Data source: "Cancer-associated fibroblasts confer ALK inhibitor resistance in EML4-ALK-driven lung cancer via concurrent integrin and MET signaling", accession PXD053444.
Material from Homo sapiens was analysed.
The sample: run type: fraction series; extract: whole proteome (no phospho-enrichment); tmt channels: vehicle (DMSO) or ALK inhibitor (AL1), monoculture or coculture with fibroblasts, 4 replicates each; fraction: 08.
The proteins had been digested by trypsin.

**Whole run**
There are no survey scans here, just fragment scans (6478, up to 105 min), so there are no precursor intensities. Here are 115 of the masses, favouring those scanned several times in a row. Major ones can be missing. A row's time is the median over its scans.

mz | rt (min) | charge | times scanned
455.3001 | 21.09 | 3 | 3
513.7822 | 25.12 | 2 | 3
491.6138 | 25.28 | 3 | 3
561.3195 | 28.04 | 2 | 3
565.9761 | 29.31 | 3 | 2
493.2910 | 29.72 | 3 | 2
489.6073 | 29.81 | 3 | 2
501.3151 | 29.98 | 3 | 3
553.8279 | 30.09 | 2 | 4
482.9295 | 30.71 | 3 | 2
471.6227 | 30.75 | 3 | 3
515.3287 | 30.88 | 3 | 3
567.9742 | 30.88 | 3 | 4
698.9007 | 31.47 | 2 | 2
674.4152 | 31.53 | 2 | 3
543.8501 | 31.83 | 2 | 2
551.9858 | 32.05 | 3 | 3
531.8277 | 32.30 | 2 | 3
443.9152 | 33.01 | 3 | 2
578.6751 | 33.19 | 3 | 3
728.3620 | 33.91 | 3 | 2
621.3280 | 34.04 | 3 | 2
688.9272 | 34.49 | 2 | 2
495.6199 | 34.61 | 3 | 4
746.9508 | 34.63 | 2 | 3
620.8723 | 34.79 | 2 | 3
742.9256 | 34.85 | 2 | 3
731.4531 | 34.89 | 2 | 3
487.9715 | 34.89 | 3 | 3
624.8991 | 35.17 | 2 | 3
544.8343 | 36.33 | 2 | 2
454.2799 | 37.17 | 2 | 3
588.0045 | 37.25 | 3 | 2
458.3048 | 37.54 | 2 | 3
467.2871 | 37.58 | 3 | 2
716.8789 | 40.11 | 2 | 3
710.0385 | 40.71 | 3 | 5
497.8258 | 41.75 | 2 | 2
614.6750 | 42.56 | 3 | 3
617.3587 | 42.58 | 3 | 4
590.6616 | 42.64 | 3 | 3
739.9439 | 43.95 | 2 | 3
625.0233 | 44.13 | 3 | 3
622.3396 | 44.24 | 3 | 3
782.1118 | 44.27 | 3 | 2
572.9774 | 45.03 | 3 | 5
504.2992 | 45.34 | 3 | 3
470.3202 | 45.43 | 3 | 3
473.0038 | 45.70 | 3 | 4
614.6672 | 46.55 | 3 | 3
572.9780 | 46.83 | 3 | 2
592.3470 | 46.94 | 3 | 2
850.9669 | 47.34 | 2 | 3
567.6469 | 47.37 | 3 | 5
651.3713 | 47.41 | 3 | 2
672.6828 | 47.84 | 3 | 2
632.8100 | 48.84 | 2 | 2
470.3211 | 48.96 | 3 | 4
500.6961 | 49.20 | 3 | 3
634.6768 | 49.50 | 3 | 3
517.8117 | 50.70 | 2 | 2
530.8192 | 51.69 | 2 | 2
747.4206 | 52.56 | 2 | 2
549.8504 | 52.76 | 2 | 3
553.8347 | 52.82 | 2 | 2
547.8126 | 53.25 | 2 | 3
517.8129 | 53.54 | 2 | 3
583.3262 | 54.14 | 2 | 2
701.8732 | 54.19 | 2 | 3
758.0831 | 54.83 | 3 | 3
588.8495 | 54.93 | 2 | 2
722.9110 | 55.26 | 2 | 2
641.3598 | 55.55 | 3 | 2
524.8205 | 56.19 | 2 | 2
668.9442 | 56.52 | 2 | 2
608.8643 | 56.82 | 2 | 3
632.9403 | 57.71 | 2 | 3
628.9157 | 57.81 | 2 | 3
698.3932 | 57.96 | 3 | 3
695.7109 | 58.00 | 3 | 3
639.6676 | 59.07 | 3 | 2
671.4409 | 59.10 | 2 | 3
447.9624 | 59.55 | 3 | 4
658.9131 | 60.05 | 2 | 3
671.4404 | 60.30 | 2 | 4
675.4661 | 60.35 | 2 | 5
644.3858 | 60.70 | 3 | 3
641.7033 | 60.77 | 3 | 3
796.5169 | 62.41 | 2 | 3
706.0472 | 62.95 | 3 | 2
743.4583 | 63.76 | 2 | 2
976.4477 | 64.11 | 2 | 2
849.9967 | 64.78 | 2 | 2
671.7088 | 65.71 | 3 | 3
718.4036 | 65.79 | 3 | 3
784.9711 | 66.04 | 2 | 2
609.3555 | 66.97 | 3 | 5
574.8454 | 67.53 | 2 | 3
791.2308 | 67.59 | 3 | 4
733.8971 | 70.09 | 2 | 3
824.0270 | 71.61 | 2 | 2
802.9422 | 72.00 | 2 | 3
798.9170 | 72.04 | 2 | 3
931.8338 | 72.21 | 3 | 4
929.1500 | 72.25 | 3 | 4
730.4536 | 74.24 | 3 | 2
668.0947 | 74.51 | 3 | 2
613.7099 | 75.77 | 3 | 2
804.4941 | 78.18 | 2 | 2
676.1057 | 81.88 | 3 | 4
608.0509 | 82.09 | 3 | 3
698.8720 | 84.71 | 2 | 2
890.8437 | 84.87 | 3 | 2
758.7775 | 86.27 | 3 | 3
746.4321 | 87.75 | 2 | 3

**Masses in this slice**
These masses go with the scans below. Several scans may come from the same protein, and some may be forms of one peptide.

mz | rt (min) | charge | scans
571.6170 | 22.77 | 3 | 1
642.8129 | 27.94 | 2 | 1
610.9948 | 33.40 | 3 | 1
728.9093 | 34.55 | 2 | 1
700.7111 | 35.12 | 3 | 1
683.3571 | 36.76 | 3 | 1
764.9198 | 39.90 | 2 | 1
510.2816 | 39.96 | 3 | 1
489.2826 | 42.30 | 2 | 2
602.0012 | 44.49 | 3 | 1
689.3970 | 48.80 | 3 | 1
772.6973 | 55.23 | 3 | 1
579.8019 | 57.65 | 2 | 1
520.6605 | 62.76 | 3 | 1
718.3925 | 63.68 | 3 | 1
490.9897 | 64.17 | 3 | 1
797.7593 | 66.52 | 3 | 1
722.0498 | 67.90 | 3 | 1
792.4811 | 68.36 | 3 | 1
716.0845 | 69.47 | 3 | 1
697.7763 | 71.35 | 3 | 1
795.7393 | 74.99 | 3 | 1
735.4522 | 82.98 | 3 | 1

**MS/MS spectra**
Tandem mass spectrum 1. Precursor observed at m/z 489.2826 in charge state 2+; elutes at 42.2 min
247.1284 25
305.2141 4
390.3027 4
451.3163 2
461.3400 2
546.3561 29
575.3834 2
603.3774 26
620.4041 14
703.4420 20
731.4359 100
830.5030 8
Proposed sequence: [+304.2071]-LAGGQVE - 0.98
Protein: Alpha-endosulfine (ENSA, O43768)
Peak labels:
247.1284 25 y2
305.2141 4 intact tag
390.3027 4 a1
451.3163 2 unknown
461.3400 2 a2
546.3561 29 b3
575.3834 2 a4
603.3774 26 b4
620.4041 14 unknown
703.4420 20 a5
731.4359 100 b5
830.5030 8 b6

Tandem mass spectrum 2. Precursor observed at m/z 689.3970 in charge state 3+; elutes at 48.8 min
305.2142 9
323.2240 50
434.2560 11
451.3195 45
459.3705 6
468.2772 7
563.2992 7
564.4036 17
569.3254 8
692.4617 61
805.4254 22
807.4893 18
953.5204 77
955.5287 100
Proposed sequence: [+304.2071]-EELERQAVDQIK[+304.2071] - 0.99
Protein: Ezrin (EZR, P15311)
Peak labels:
305.2142 9 intact tag
323.2240 50 unknown
434.2560 11 b1
451.3195 45 y1
459.3705 6 unknown
468.2772 7 unknown
563.2992 7 b2
564.4036 17 y2
569.3254 8 unknown
692.4617 61 y3
805.4254 22 b4
807.4893 18 y4
953.5204 77 unknown
955.5287 100 unknown

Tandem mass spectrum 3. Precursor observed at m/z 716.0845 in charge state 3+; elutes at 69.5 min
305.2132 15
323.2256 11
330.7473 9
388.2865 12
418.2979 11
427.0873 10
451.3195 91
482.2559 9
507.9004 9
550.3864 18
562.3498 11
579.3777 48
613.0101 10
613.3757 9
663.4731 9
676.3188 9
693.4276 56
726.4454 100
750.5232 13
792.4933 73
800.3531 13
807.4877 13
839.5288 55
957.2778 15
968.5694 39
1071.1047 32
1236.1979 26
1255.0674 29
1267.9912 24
Proposed sequence: [+304.2071]-LFQVHTFEIFQK[+304.2071] via the M+1 peak - 0.99
Protein: Transmembrane and coiled-coil domain-containing protein 3 (TMCO3, Q6UWJ1)
Peak labels:
305.2132 15 intact tag
323.2256 11 unknown
330.7473 9 unknown
388.2865 12 unknown
418.2979 11 b1
427.0873 10 unknown
451.3195 91 y1
482.2559 9 unknown
507.9004 9 unknown
550.3864 18 unknown
562.3498 11 y2-NH3
579.3777 48 y2
613.0101 10 unknown
613.3757 9 unknown
663.4731 9 unknown
676.3188 9 unknown
693.4276 56 b3
726.4454 100 y3
750.5232 13 unknown
792.4933 73 b4
800.3531 13 unknown
807.4877 13 unknown
839.5288 55 y4
957.2778 15 unknown
968.5694 39 y5
1071.1047 32 unknown
1236.1979 26 unknown
1255.0674 29 unknown
1267.9912 24 unknown

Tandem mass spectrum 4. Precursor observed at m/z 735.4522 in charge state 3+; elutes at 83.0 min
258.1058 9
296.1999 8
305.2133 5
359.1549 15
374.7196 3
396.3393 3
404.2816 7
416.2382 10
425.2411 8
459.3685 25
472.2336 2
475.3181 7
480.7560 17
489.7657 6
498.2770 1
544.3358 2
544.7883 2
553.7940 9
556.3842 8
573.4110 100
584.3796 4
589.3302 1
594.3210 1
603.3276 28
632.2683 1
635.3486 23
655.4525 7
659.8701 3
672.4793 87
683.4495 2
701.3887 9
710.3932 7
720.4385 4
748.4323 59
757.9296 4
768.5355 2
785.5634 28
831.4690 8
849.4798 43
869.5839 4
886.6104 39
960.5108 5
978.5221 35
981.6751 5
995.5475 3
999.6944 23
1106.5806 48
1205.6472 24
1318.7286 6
Proposed sequence: [+304.2071]-NVPFSELNLK[+304.2071]K[+304.2071] via the M+3 peak - 0.45
Protein: Zinc finger protein 638 (ZNF638, Q14966), if the peptide is right
Peak labels:
258.1058 9 unknown
296.1999 8 unknown
305.2133 5 intact tag
359.1549 15 unknown
374.7196 3 unknown
396.3393 3 unknown
404.2816 7 unknown
416.2382 10 unknown
425.2411 8 unknown
459.3685 25 unknown
472.2336 2 unknown
475.3181 7 unknown
480.7560 17 unknown
489.7657 6 unknown
498.2770 1 unknown
544.3358 2 unknown
544.7883 2 unknown
553.7940 9 unknown
556.3842 8 unknown
573.4110 100 unknown
584.3796 4 unknown
589.3302 1 unknown
594.3210 1 unknown
603.3276 28 unknown
632.2683 1 unknown
635.3486 23 unknown
655.4525 7 unknown
659.8701 3 unknown
672.4793 87 unknown
683.4495 2 unknown
701.3887 9 unknown
710.3932 7 unknown
720.4385 4 unknown
748.4323 59 unknown
757.9296 4 unknown
768.5355 2 unknown
785.5634 28 unknown
831.4690 8 b5-H2O
849.4798 43 b5
869.5839 4 unknown
886.6104 39 unknown
960.5108 5 b6-H2O
978.5221 35 b6
981.6751 5 unknown
995.5475 3 unknown
999.6944 23 unknown
1106.5806 48 unknown
1205.6472 24 b8
1318.7286 6 b9

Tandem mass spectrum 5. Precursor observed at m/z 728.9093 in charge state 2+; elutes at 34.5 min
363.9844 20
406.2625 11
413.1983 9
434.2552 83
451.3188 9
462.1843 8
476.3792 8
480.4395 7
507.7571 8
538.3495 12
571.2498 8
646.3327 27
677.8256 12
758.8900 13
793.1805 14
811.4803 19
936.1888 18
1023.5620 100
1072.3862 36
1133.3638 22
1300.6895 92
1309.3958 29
Proposed sequence: [+304.2071]-EPDSSVSK[+304.2071] - 0.95
Protein: Splicing regulatory glutamine/lysine-rich protein 1 (SREK1, Q8WXA9)
Peak labels:
363.9844 20 unknown
406.2625 11 a1
413.1983 9 unknown
434.2552 83 b1
451.3188 9 y1
462.1843 8 unknown
476.3792 8 unknown
480.4395 7 unknown
507.7571 8 unknown
538.3495 12 y2
571.2498 8 unknown
646.3327 27 b3
677.8256 12 unknown
758.8900 13 unknown
793.1805 14 unknown
811.4803 19 y5
936.1888 18 unknown
1023.5620 100 y7
1072.3862 36 unknown
1133.3638 22 unknown
1300.6895 92 unknown
1309.3958 29 unknown

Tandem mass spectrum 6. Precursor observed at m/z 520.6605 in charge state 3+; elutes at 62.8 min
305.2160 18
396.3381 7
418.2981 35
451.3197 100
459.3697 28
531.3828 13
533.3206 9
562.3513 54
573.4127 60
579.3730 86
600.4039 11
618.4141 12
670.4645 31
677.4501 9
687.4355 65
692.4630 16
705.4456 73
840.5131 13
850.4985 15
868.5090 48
Proposed sequence: [+304.2071]-LLSSYLQK[+304.2071] - 0.99
Protein: Thymidylate kinase (DTYMK, P23919)
Peak labels:
305.2160 18 intact tag
396.3381 7 unknown
418.2981 35 b1
451.3197 100 y1
459.3697 28 unknown
531.3828 13 b2
533.3206 9 unknown
562.3513 54 y2-NH3
573.4127 60 unknown
579.3730 86 y2
600.4039 11 b3-H2O
618.4141 12 b3
670.4645 31 unknown
677.4501 9 a4
687.4355 65 b4-H2O
692.4630 16 y3
705.4456 73 b4
840.5131 13 a5
850.4985 15 b5-H2O
868.5090 48 b5

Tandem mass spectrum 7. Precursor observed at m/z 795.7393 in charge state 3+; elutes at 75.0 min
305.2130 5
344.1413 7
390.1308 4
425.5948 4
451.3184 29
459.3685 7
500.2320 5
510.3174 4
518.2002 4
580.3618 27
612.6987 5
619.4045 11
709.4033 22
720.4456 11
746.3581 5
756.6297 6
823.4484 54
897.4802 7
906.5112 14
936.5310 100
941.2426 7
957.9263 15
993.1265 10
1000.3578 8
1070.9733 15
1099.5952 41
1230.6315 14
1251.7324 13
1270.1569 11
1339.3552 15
Proposed sequence: [+304.2071]-EEFILYMEETSEEK[+304.2071] - 0.99
Protein: Transmembrane protein 70, mitochondrial (TMEM70, Q9BUB7)
Peak labels:
305.2130 5 intact tag
344.1413 7 unknown
390.1308 4 int. MEE
425.5948 4 unknown
451.3184 29 y1
459.3685 7 unknown
500.2320 5 unknown
510.3174 4 unknown
518.2002 4 unknown
580.3618 27 y2
612.6987 5 unknown
619.4045 11 unknown
709.4033 22 y3
720.4456 11 unknown
746.3581 5 unknown
756.6297 6 unknown
823.4484 54 b4
897.4802 7 y5
906.5112 14 unknown
936.5310 100 b5
941.2426 7 unknown
957.9263 15 unknown
993.1265 10 unknown
1000.3578 8 unknown
1070.9733 15 unknown
1099.5952 41 b6
1230.6315 14 b7
1251.7324 13 unknown
1270.1569 11 unknown
1339.3552 15 unknown

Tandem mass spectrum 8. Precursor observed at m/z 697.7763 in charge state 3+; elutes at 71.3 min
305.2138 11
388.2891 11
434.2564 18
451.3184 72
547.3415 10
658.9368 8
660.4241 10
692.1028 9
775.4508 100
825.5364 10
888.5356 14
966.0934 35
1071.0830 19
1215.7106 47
Proposed sequence: [+304.2071]-EIIDLVLDRIRK[+304.2071] - 0.99
Protein: Tubulin alpha-1A chain (TUBA1A, Q71U36) (or a close relative)
Peak labels:
305.2138 11 intact tag
388.2891 11 unknown
434.2564 18 b1
451.3184 72 y1
547.3415 10 b2
658.9368 8 y8++
660.4241 10 b3
692.1028 9 p-NH3+++
775.4508 100 b4
825.5364 10 unknown
888.5356 14 b5
966.0934 35 unknown
1071.0830 19 unknown
1215.7106 47 b8

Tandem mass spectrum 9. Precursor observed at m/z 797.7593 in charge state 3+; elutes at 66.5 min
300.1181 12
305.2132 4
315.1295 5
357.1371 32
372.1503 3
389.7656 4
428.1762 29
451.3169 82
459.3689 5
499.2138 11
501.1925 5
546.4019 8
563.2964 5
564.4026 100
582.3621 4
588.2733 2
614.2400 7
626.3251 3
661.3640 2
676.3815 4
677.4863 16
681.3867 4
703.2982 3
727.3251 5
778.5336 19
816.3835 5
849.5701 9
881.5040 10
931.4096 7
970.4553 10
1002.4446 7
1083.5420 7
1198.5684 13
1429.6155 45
Proposed sequence: [+42.0106]-AEGGAADLDTQRSDIATLLK[+304.2071] - 0.99
Protein: Ubiquitin carboxyl-terminal hydrolase 15 (USP15, Q9Y4E8)
Peak labels:
300.1181 12 b3
305.2132 4 intact tag
315.1295 5 int. EGGA
357.1371 32 b4
372.1503 3 unknown
389.7656 4 unknown
428.1762 29 b5
451.3169 82 y1
459.3689 5 unknown
499.2138 11 b6
501.1925 5 unknown
546.4019 8 unknown
563.2964 5 unknown
564.4026 100 y2
582.3621 4 unknown
588.2733 2 unknown
614.2400 7 b7
626.3251 3 unknown
661.3640 2 unknown
676.3815 4 unknown
677.4863 16 y3
681.3867 4 unknown
703.2982 3 unknown
727.3251 5 b8
778.5336 19 y4
816.3835 5 unknown
849.5701 9 y5
881.5040 10 unknown
931.4096 7 unknown
970.4553 10 unknown
1002.4446 7 unknown
1083.5420 7 unknown
1198.5684 13 unknown
1429.6155 45 b14

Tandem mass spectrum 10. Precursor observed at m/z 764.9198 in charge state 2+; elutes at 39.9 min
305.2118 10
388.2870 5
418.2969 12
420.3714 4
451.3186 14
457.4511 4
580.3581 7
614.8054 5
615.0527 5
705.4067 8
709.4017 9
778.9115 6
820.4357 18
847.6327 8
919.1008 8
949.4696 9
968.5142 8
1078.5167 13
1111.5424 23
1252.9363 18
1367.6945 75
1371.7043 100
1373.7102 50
Proposed sequence: [+304.2071]-LGETDEEK[+304.2071] - 0.99
Protein: Small ribosomal subunit protein mS23 (MRPS23, Q9Y3D9)
Peak labels:
305.2118 10 intact tag
388.2870 5 unknown
418.2969 12 b1
420.3714 4 unknown
451.3186 14 y1
457.4511 4 unknown
580.3581 7 y2
614.8054 5 unknown
615.0527 5 unknown
705.4067 8 b4
709.4017 9 y3
778.9115 6 unknown
820.4357 18 b5
847.6327 8 unknown
919.1008 8 unknown
949.4696 9 b6
968.5142 8 unknown
1078.5167 13 b7
1111.5424 23 y7
1252.9363 18 unknown
1367.6945 75 unknown
1371.7043 100 unknown
1373.7102 50 unknown

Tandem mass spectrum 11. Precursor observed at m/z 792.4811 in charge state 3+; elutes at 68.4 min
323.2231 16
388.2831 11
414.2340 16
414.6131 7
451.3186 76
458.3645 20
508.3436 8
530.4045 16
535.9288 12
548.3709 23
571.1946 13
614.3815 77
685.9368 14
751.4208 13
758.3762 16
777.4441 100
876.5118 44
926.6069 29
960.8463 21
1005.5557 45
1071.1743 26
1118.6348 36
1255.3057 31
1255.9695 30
Proposed sequence: [+304.2071]-K[+304.2071]YPFILEVYYK[+304.2071] - 0.99
Protein: Protein CEBPZOS (CEBPZOS, A8MTT3)
Peak labels:
323.2231 16 unknown
388.2831 11 unknown
414.2340 16 unknown
414.6131 7 unknown
451.3186 76 y1
458.3645 20 unknown
508.3436 8 unknown
530.4045 16 unknown
535.9288 12 unknown
548.3709 23 unknown
571.1946 13 unknown
614.3815 77 y2
685.9368 14 b6++
751.4208 13 unknown
758.3762 16 unknown
777.4441 100 y3
876.5118 44 y4
926.6069 29 unknown
960.8463 21 unknown
1005.5557 45 y5
1071.1743 26 unknown
1118.6348 36 y6
1255.3057 31 unknown
1255.9695 30 unknown

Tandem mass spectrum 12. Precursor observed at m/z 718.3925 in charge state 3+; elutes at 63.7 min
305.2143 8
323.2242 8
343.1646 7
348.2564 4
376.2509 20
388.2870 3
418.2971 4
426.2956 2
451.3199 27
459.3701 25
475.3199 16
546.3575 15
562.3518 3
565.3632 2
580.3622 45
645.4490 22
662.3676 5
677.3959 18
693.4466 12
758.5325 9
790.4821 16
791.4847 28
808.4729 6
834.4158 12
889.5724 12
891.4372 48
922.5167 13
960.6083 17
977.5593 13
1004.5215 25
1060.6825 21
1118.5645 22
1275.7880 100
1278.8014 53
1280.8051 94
Proposed sequence: [+304.2071]-LEDGDGINLNDIEK[+304.2071] - 0.99
Protein: CBP80/20-dependent translation initiation factor (CTIF, O43310)
Peak labels:
305.2143 8 intact tag
323.2242 8 unknown
343.1646 7 unknown
348.2564 4 unknown
376.2509 20 unknown
388.2870 3 unknown
418.2971 4 b1
426.2956 2 unknown
451.3199 27 y1
459.3701 25 unknown
475.3199 16 unknown
546.3575 15 unknown
562.3518 3 y2-H2O
565.3632 2 unknown
580.3622 45 y2
645.4490 22 unknown
662.3676 5 b3
677.3959 18 unknown
693.4466 12 y3
758.5325 9 unknown
790.4821 16 unknown
791.4847 28 unknown
808.4729 6 y4
834.4158 12 b5
889.5724 12 unknown
891.4372 48 b6
922.5167 13 y5
960.6083 17 unknown
977.5593 13 unknown
1004.5215 25 b7
1060.6825 21 unknown
1118.5645 22 b8
1275.7880 100 unknown
1278.8014 53 unknown
1280.8051 94 unknown

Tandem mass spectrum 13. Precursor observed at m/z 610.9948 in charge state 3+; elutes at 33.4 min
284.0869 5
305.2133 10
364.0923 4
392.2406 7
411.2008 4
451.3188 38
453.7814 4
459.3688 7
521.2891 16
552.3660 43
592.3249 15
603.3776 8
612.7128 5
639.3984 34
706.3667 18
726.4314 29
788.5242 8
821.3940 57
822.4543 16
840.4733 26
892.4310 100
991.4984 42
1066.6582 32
Proposed sequence: [+304.2071]-SEANDAVNSSTK[+304.2071] - 0.99
Protein: Protein CASC3 (CASC3, O15234)
Peak labels:
284.0869 5 unknown
305.2133 10 intact tag
364.0923 4 unknown
392.2406 7 unknown
411.2008 4 unknown
451.3188 38 y1
453.7814 4 unknown
459.3688 7 unknown
521.2891 16 b2
552.3660 43 y2
592.3249 15 b3
603.3776 8 unknown
612.7128 5 unknown
639.3984 34 y3
706.3667 18 b4
726.4314 29 y4
788.5242 8 unknown
821.3940 57 b5
822.4543 16 y5-H2O
840.4733 26 y5
892.4310 100 b6
991.4984 42 b7
1066.6582 32 unknown

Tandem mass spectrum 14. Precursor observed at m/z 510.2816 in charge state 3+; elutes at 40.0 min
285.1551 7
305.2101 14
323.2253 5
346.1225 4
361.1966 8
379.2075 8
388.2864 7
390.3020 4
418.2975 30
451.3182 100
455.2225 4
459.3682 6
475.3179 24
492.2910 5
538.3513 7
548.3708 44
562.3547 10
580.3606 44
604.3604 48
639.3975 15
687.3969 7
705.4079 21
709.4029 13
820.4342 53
The same neutral mass as scan 10, in a different charge state and at about the same time. The peaks in common include scan 10's b1, b4, b5, y1, y2 and y3.
Proposed sequence: [+304.2071]-LGETDEEK[+304.2071] - 0.99
Protein: Small ribosomal subunit protein mS23 (MRPS23, Q9Y3D9)
Peak labels:
285.1551 7 unknown
305.2101 14 unknown
323.2253 5 unknown
346.1225 4 int. ETD
361.1966 8 unknown
379.2075 8 unknown
388.2864 7 unknown
390.3020 4 a1
418.2975 30 b1
451.3182 100 y1
455.2225 4 unknown
459.3682 6 unknown
475.3179 24 b2
492.2910 5 unknown
538.3513 7 unknown
548.3708 44 unknown
562.3547 10 y2-H2O
580.3606 44 y2
604.3604 48 b3
639.3975 15 unknown
687.3969 7 b4-H2O
705.4079 21 b4
709.4029 13 y3
820.4342 53 b5

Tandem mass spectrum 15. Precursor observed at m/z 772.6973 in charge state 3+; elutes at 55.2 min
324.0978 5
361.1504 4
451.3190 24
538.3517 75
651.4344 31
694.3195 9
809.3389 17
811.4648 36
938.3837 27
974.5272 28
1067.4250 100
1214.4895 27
Proposed sequence: [+304.2071]-NDC[+57.0215]DEEFQYC[+57.0215]LSK[+304.2071] - 0.99
Protein: Group XIIA secretory phospholipase A2 (PLA2G12A, Q9BZM1)
Peak labels:
324.0978 5 int. YC[+57.0215]
361.1504 4 int. C[+57.0215]LS
451.3190 24 y1
538.3517 75 y2
651.4344 31 y3
694.3195 9 b3
809.3389 17 b4
811.4648 36 y4
938.3837 27 b5
974.5272 28 y5
1067.4250 100 b6
1214.4895 27 b7

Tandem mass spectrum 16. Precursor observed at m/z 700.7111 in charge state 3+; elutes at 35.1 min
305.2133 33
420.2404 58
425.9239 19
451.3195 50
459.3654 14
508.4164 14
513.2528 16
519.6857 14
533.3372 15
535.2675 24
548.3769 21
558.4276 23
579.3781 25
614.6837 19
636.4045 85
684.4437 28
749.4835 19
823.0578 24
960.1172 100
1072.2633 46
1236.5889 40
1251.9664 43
Proposed sequence: [+304.2071]-DDRAESQASSLGQK[+304.2071] - 0.90
Protein: Zinc finger E-box-binding homeobox 1 (ZEB1, P37275)
Peak labels:
305.2133 33 intact tag
420.2404 58 b1
425.9239 19 unknown
451.3195 50 y1
459.3654 14 unknown
508.4164 14 unknown
513.2528 16 unknown
519.6857 14 unknown
533.3372 15 unknown
535.2675 24 b2
548.3769 21 unknown
558.4276 23 unknown
579.3781 25 y2
614.6837 19 unknown
636.4045 85 y3
684.4437 28 unknown
749.4835 19 y4
823.0578 24 unknown
960.1172 100 unknown
1072.2633 46 unknown
1236.5889 40 unknown
1251.9664 43 unknown

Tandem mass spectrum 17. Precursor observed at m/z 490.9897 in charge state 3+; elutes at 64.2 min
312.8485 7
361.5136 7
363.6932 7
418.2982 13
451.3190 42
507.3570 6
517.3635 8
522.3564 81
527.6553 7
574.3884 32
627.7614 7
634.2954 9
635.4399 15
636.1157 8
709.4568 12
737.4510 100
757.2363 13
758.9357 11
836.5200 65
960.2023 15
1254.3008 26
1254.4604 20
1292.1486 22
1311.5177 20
Proposed sequence: [+304.2071]-IVGYVLAK[+304.2071] - 0.99
Protein: N-alpha-acetyltransferase 10 (NAA10, P41227) (or a close relative)
Peak labels:
312.8485 7 unknown
361.5136 7 unknown
363.6932 7 unknown
418.2982 13 b1
451.3190 42 y1
507.3570 6 unknown
517.3635 8 b2
522.3564 81 y2
527.6553 7 unknown
574.3884 32 b3
627.7614 7 unknown
634.2954 9 unknown
635.4399 15 y3
636.1157 8 unknown
709.4568 12 a4
737.4510 100 b4
757.2363 13 unknown
758.9357 11 unknown
836.5200 65 b5
960.2023 15 unknown
1254.3008 26 unknown
1254.4604 20 unknown
1292.1486 22 unknown
1311.5177 20 unknown

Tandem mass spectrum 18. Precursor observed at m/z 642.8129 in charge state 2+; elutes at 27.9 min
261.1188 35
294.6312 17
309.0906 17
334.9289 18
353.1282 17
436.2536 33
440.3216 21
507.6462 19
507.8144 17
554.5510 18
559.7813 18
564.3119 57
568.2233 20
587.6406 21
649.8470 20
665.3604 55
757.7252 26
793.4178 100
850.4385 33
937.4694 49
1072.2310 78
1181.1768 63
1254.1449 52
Proposed sequence: [+304.2071]-MQTQGSSNQ - 0.99
Protein: Ribonuclease P protein subunit p21 (RPP21, Q9H633)
Peak labels:
261.1188 35 y2
294.6312 17 unknown
309.0906 17 unknown
334.9289 18 unknown
353.1282 17 unknown
436.2536 33 b1
440.3216 21 unknown
507.6462 19 unknown
507.8144 17 unknown
554.5510 18 unknown
559.7813 18 unknown
564.3119 57 b2
568.2233 20 unknown
587.6406 21 unknown
649.8470 20 unknown
665.3604 55 b3
757.7252 26 unknown
793.4178 100 b4
850.4385 33 b5
937.4694 49 b6
1072.2310 78 unknown
1181.1768 63 unknown
1254.1449 52 unknown

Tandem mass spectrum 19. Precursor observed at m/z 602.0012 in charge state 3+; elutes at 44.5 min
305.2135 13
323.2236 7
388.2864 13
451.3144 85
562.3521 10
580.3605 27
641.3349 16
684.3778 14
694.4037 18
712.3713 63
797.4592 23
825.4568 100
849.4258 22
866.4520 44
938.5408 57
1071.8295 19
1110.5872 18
Proposed sequence: NERLQALLGDNEK[+304.2071] - 0.99
Protein: Phosphatidylinositol 3-kinase catalytic subunit type 3 (PIK3C3, Q8NEB9)
Peak labels:
305.2135 13 intact tag
323.2236 7 unknown
388.2864 13 unknown
451.3144 85 y1
562.3521 10 y2-H2O
580.3605 27 y2
641.3349 16 b5
684.3778 14 a6
694.4037 18 y3
712.3713 63 b6
797.4592 23 a7
825.4568 100 b7
849.4258 22 y5-NH3
866.4520 44 y5
938.5408 57 b8
1071.8295 19 unknown
1110.5872 18 b10

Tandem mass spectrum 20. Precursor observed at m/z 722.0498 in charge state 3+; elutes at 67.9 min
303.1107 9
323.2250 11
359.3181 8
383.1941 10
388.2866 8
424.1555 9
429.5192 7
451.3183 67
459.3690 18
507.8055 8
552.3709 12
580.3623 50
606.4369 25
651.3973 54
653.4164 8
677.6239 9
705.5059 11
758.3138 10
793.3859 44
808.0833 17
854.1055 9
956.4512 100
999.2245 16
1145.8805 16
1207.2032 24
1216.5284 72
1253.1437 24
Proposed sequence: [+304.2071]-EETEYMELLAAEK[+304.2071] - 0.99
Protein: Transmembrane and coiled-coil domain-containing protein 3 (TMCO3, Q6UWJ1)
Peak labels:
303.1107 9 unknown
323.2250 11 unknown
359.3181 8 unknown
383.1941 10 unknown
388.2866 8 unknown
424.1555 9 int. EYM
429.5192 7 unknown
451.3183 67 y1
459.3690 18 unknown
507.8055 8 unknown
552.3709 12 unknown
580.3623 50 y2
606.4369 25 unknown
651.3973 54 y3
653.4164 8 unknown
677.6239 9 unknown
705.5059 11 unknown
758.3138 10 unknown
793.3859 44 b4
808.0833 17 unknown
854.1055 9 unknown
956.4512 100 b5
999.2245 16 unknown
1145.8805 16 unknown
1207.2032 24 unknown
1216.5284 72 b7
1253.1437 24 unknown

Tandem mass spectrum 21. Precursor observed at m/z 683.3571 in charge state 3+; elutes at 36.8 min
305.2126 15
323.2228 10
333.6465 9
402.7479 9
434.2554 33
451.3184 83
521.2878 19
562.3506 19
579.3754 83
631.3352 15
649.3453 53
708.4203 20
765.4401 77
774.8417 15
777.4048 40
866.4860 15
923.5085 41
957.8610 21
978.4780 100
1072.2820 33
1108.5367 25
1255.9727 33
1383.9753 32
Proposed sequence: [+304.2071]-ESQQSNFGTGEQK[+304.2071] - 0.99
Protein: AF4/FMR2 family member 4 (AFF4, Q9UHB7)
Peak labels:
305.2126 15 intact tag
323.2228 10 unknown
333.6465 9 unknown
402.7479 9 unknown
434.2554 33 b1
451.3184 83 y1
521.2878 19 b2
562.3506 19 y2-NH3
579.3754 83 y2
631.3352 15 b3-H2O
649.3453 53 b3
708.4203 20 y3
765.4401 77 y4
774.8417 15 unknown
777.4048 40 b4
866.4860 15 y5
923.5085 41 y6
957.8610 21 unknown
978.4780 100 b6
1072.2820 33 unknown
1108.5367 25 unknown
1255.9727 33 unknown
1383.9753 32 unknown

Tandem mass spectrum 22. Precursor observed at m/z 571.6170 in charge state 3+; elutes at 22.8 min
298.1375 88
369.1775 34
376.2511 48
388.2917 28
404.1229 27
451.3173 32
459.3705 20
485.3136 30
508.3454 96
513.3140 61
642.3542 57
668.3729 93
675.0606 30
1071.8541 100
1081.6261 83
Proposed sequence: [+304.2071]-AHEC[+57.0215]NEC[+57.0215]GK[+304.2071] - 0.99
Protein: Zinc finger protein 655 (ZNF655, Q8N720)
Peak labels:
298.1375 88 unknown
369.1775 34 unknown
376.2511 48 b1
388.2917 28 unknown
404.1229 27 int. EC[+57.0215]N
451.3173 32 y1
459.3705 20 unknown
485.3136 30 a2
508.3454 96 y2
513.3140 61 b2
642.3542 57 b3
668.3729 93 y3
675.0606 30 unknown
1071.8541 100 unknown
1081.6261 83 unknown

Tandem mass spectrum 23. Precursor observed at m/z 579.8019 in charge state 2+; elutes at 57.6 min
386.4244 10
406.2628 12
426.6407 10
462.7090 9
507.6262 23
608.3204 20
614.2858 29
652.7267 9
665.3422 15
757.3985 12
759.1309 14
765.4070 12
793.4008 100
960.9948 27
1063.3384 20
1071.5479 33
Proposed sequence: [+304.2071]-TSDGQFSL - 0.95
Protein: Zinc finger protein 740 (ZNF740, Q8NDX6)
Peak labels:
386.4244 10 unknown
406.2628 12 b1
426.6407 10 unknown
462.7090 9 unknown
507.6262 23 unknown
608.3204 20 b3
614.2858 29 unknown
652.7267 9 unknown
665.3422 15 b4
757.3985 12 unknown
759.1309 14 unknown
765.4070 12 a5
793.4008 100 b5
960.9948 27 unknown
1063.3384 20 unknown
1071.5479 33 unknown

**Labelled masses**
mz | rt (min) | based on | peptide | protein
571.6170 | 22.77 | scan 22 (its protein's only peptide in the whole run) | [+304.2071]-AHEC[+57.0215]NEC[+57.0215]GK[+304.2071] | ZNF655 (rests on one peptide)
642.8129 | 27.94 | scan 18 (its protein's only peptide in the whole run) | [+304.2071]-MQTQGSSNQ | RPP21 (rests on one peptide)
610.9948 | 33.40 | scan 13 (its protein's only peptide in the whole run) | [+304.2071]-SEANDAVNSSTK[+304.2071] | CASC3 (rests on one peptide)
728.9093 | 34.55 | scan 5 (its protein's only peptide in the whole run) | [+304.2071]-EPDSSVSK[+304.2071] | SREK1 (rests on one peptide)
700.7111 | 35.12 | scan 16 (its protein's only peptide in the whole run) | [+304.2071]-DDRAESQASSLGQK[+304.2071] | ZEB1 (rests on one peptide)
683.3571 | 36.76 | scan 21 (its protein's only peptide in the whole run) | [+304.2071]-ESQQSNFGTGEQK[+304.2071] | AFF4 (rests on one peptide)
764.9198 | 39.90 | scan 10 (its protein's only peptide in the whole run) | [+304.2071]-LGETDEEK[+304.2071] | MRPS23 (rests on one peptide)
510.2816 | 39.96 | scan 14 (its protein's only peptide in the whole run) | [+304.2071]-LGETDEEK[+304.2071] | MRPS23 (rests on one peptide)
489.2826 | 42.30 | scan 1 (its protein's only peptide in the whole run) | [+304.2071]-LAGGQVE | ENSA (rests on one peptide)
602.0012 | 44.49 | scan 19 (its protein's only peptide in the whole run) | NERLQALLGDNEK[+304.2071] | PIK3C3 (rests on one peptide)
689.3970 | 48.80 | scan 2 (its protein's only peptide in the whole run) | [+304.2071]-EELERQAVDQIK[+304.2071] | EZR (rests on one peptide)
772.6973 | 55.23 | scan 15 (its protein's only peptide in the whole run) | [+304.2071]-NDC[+57.0215]DEEFQYC[+57.0215]LSK[+304.2071] | PLA2G12A (rests on one peptide)
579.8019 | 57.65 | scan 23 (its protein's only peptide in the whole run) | [+304.2071]-TSDGQFSL | ZNF740 (rests on one peptide)
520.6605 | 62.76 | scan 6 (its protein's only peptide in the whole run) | [+304.2071]-LLSSYLQK[+304.2071] | DTYMK (rests on one peptide)
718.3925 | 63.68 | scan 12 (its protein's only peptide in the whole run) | [+304.2071]-LEDGDGINLNDIEK[+304.2071] | CTIF (rests on one peptide)
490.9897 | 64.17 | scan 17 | [+304.2071]-IVGYVLAK[+304.2071] | NAA10 (or a close relative)
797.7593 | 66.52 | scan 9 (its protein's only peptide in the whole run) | [+42.0106]-AEGGAADLDTQRSDIATLLK[+304.2071] | USP15 (rests on one peptide)
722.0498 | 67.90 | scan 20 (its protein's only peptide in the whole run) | [+304.2071]-EETEYMELLAAEK[+304.2071] | TMCO3 (rests on one peptide)
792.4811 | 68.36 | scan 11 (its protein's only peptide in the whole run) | [+304.2071]-K[+304.2071]YPFILEVYYK[+304.2071] | CEBPZOS (rests on one peptide)
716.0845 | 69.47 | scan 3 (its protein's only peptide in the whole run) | [+304.2071]-LFQVHTFEIFQK[+304.2071] via the M+1 peak | TMCO3 (rests on one peptide)
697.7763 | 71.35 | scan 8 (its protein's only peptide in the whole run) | [+304.2071]-EIIDLVLDRIRK[+304.2071] | TUBA1A (or a close relative) (rests on one peptide)
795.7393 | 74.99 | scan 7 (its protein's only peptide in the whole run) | [+304.2071]-EEFILYMEETSEEK[+304.2071] | TMEM70 (rests on one peptide)
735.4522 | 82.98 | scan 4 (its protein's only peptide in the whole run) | [+304.2071]-NVPFSELNLK[+304.2071]K[+304.2071] via the M+3 peak (only a guess) | ZNF638, if the peptide is right (rests on one peptide)

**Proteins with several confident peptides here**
- Scans 3 and 20: 2 peptides of Transmembrane and coiled-coil domain-containing protein 3 (TMCO3, Q6UWJ1). These scans cover residues 90-101 and 149-161 of its 677 residues.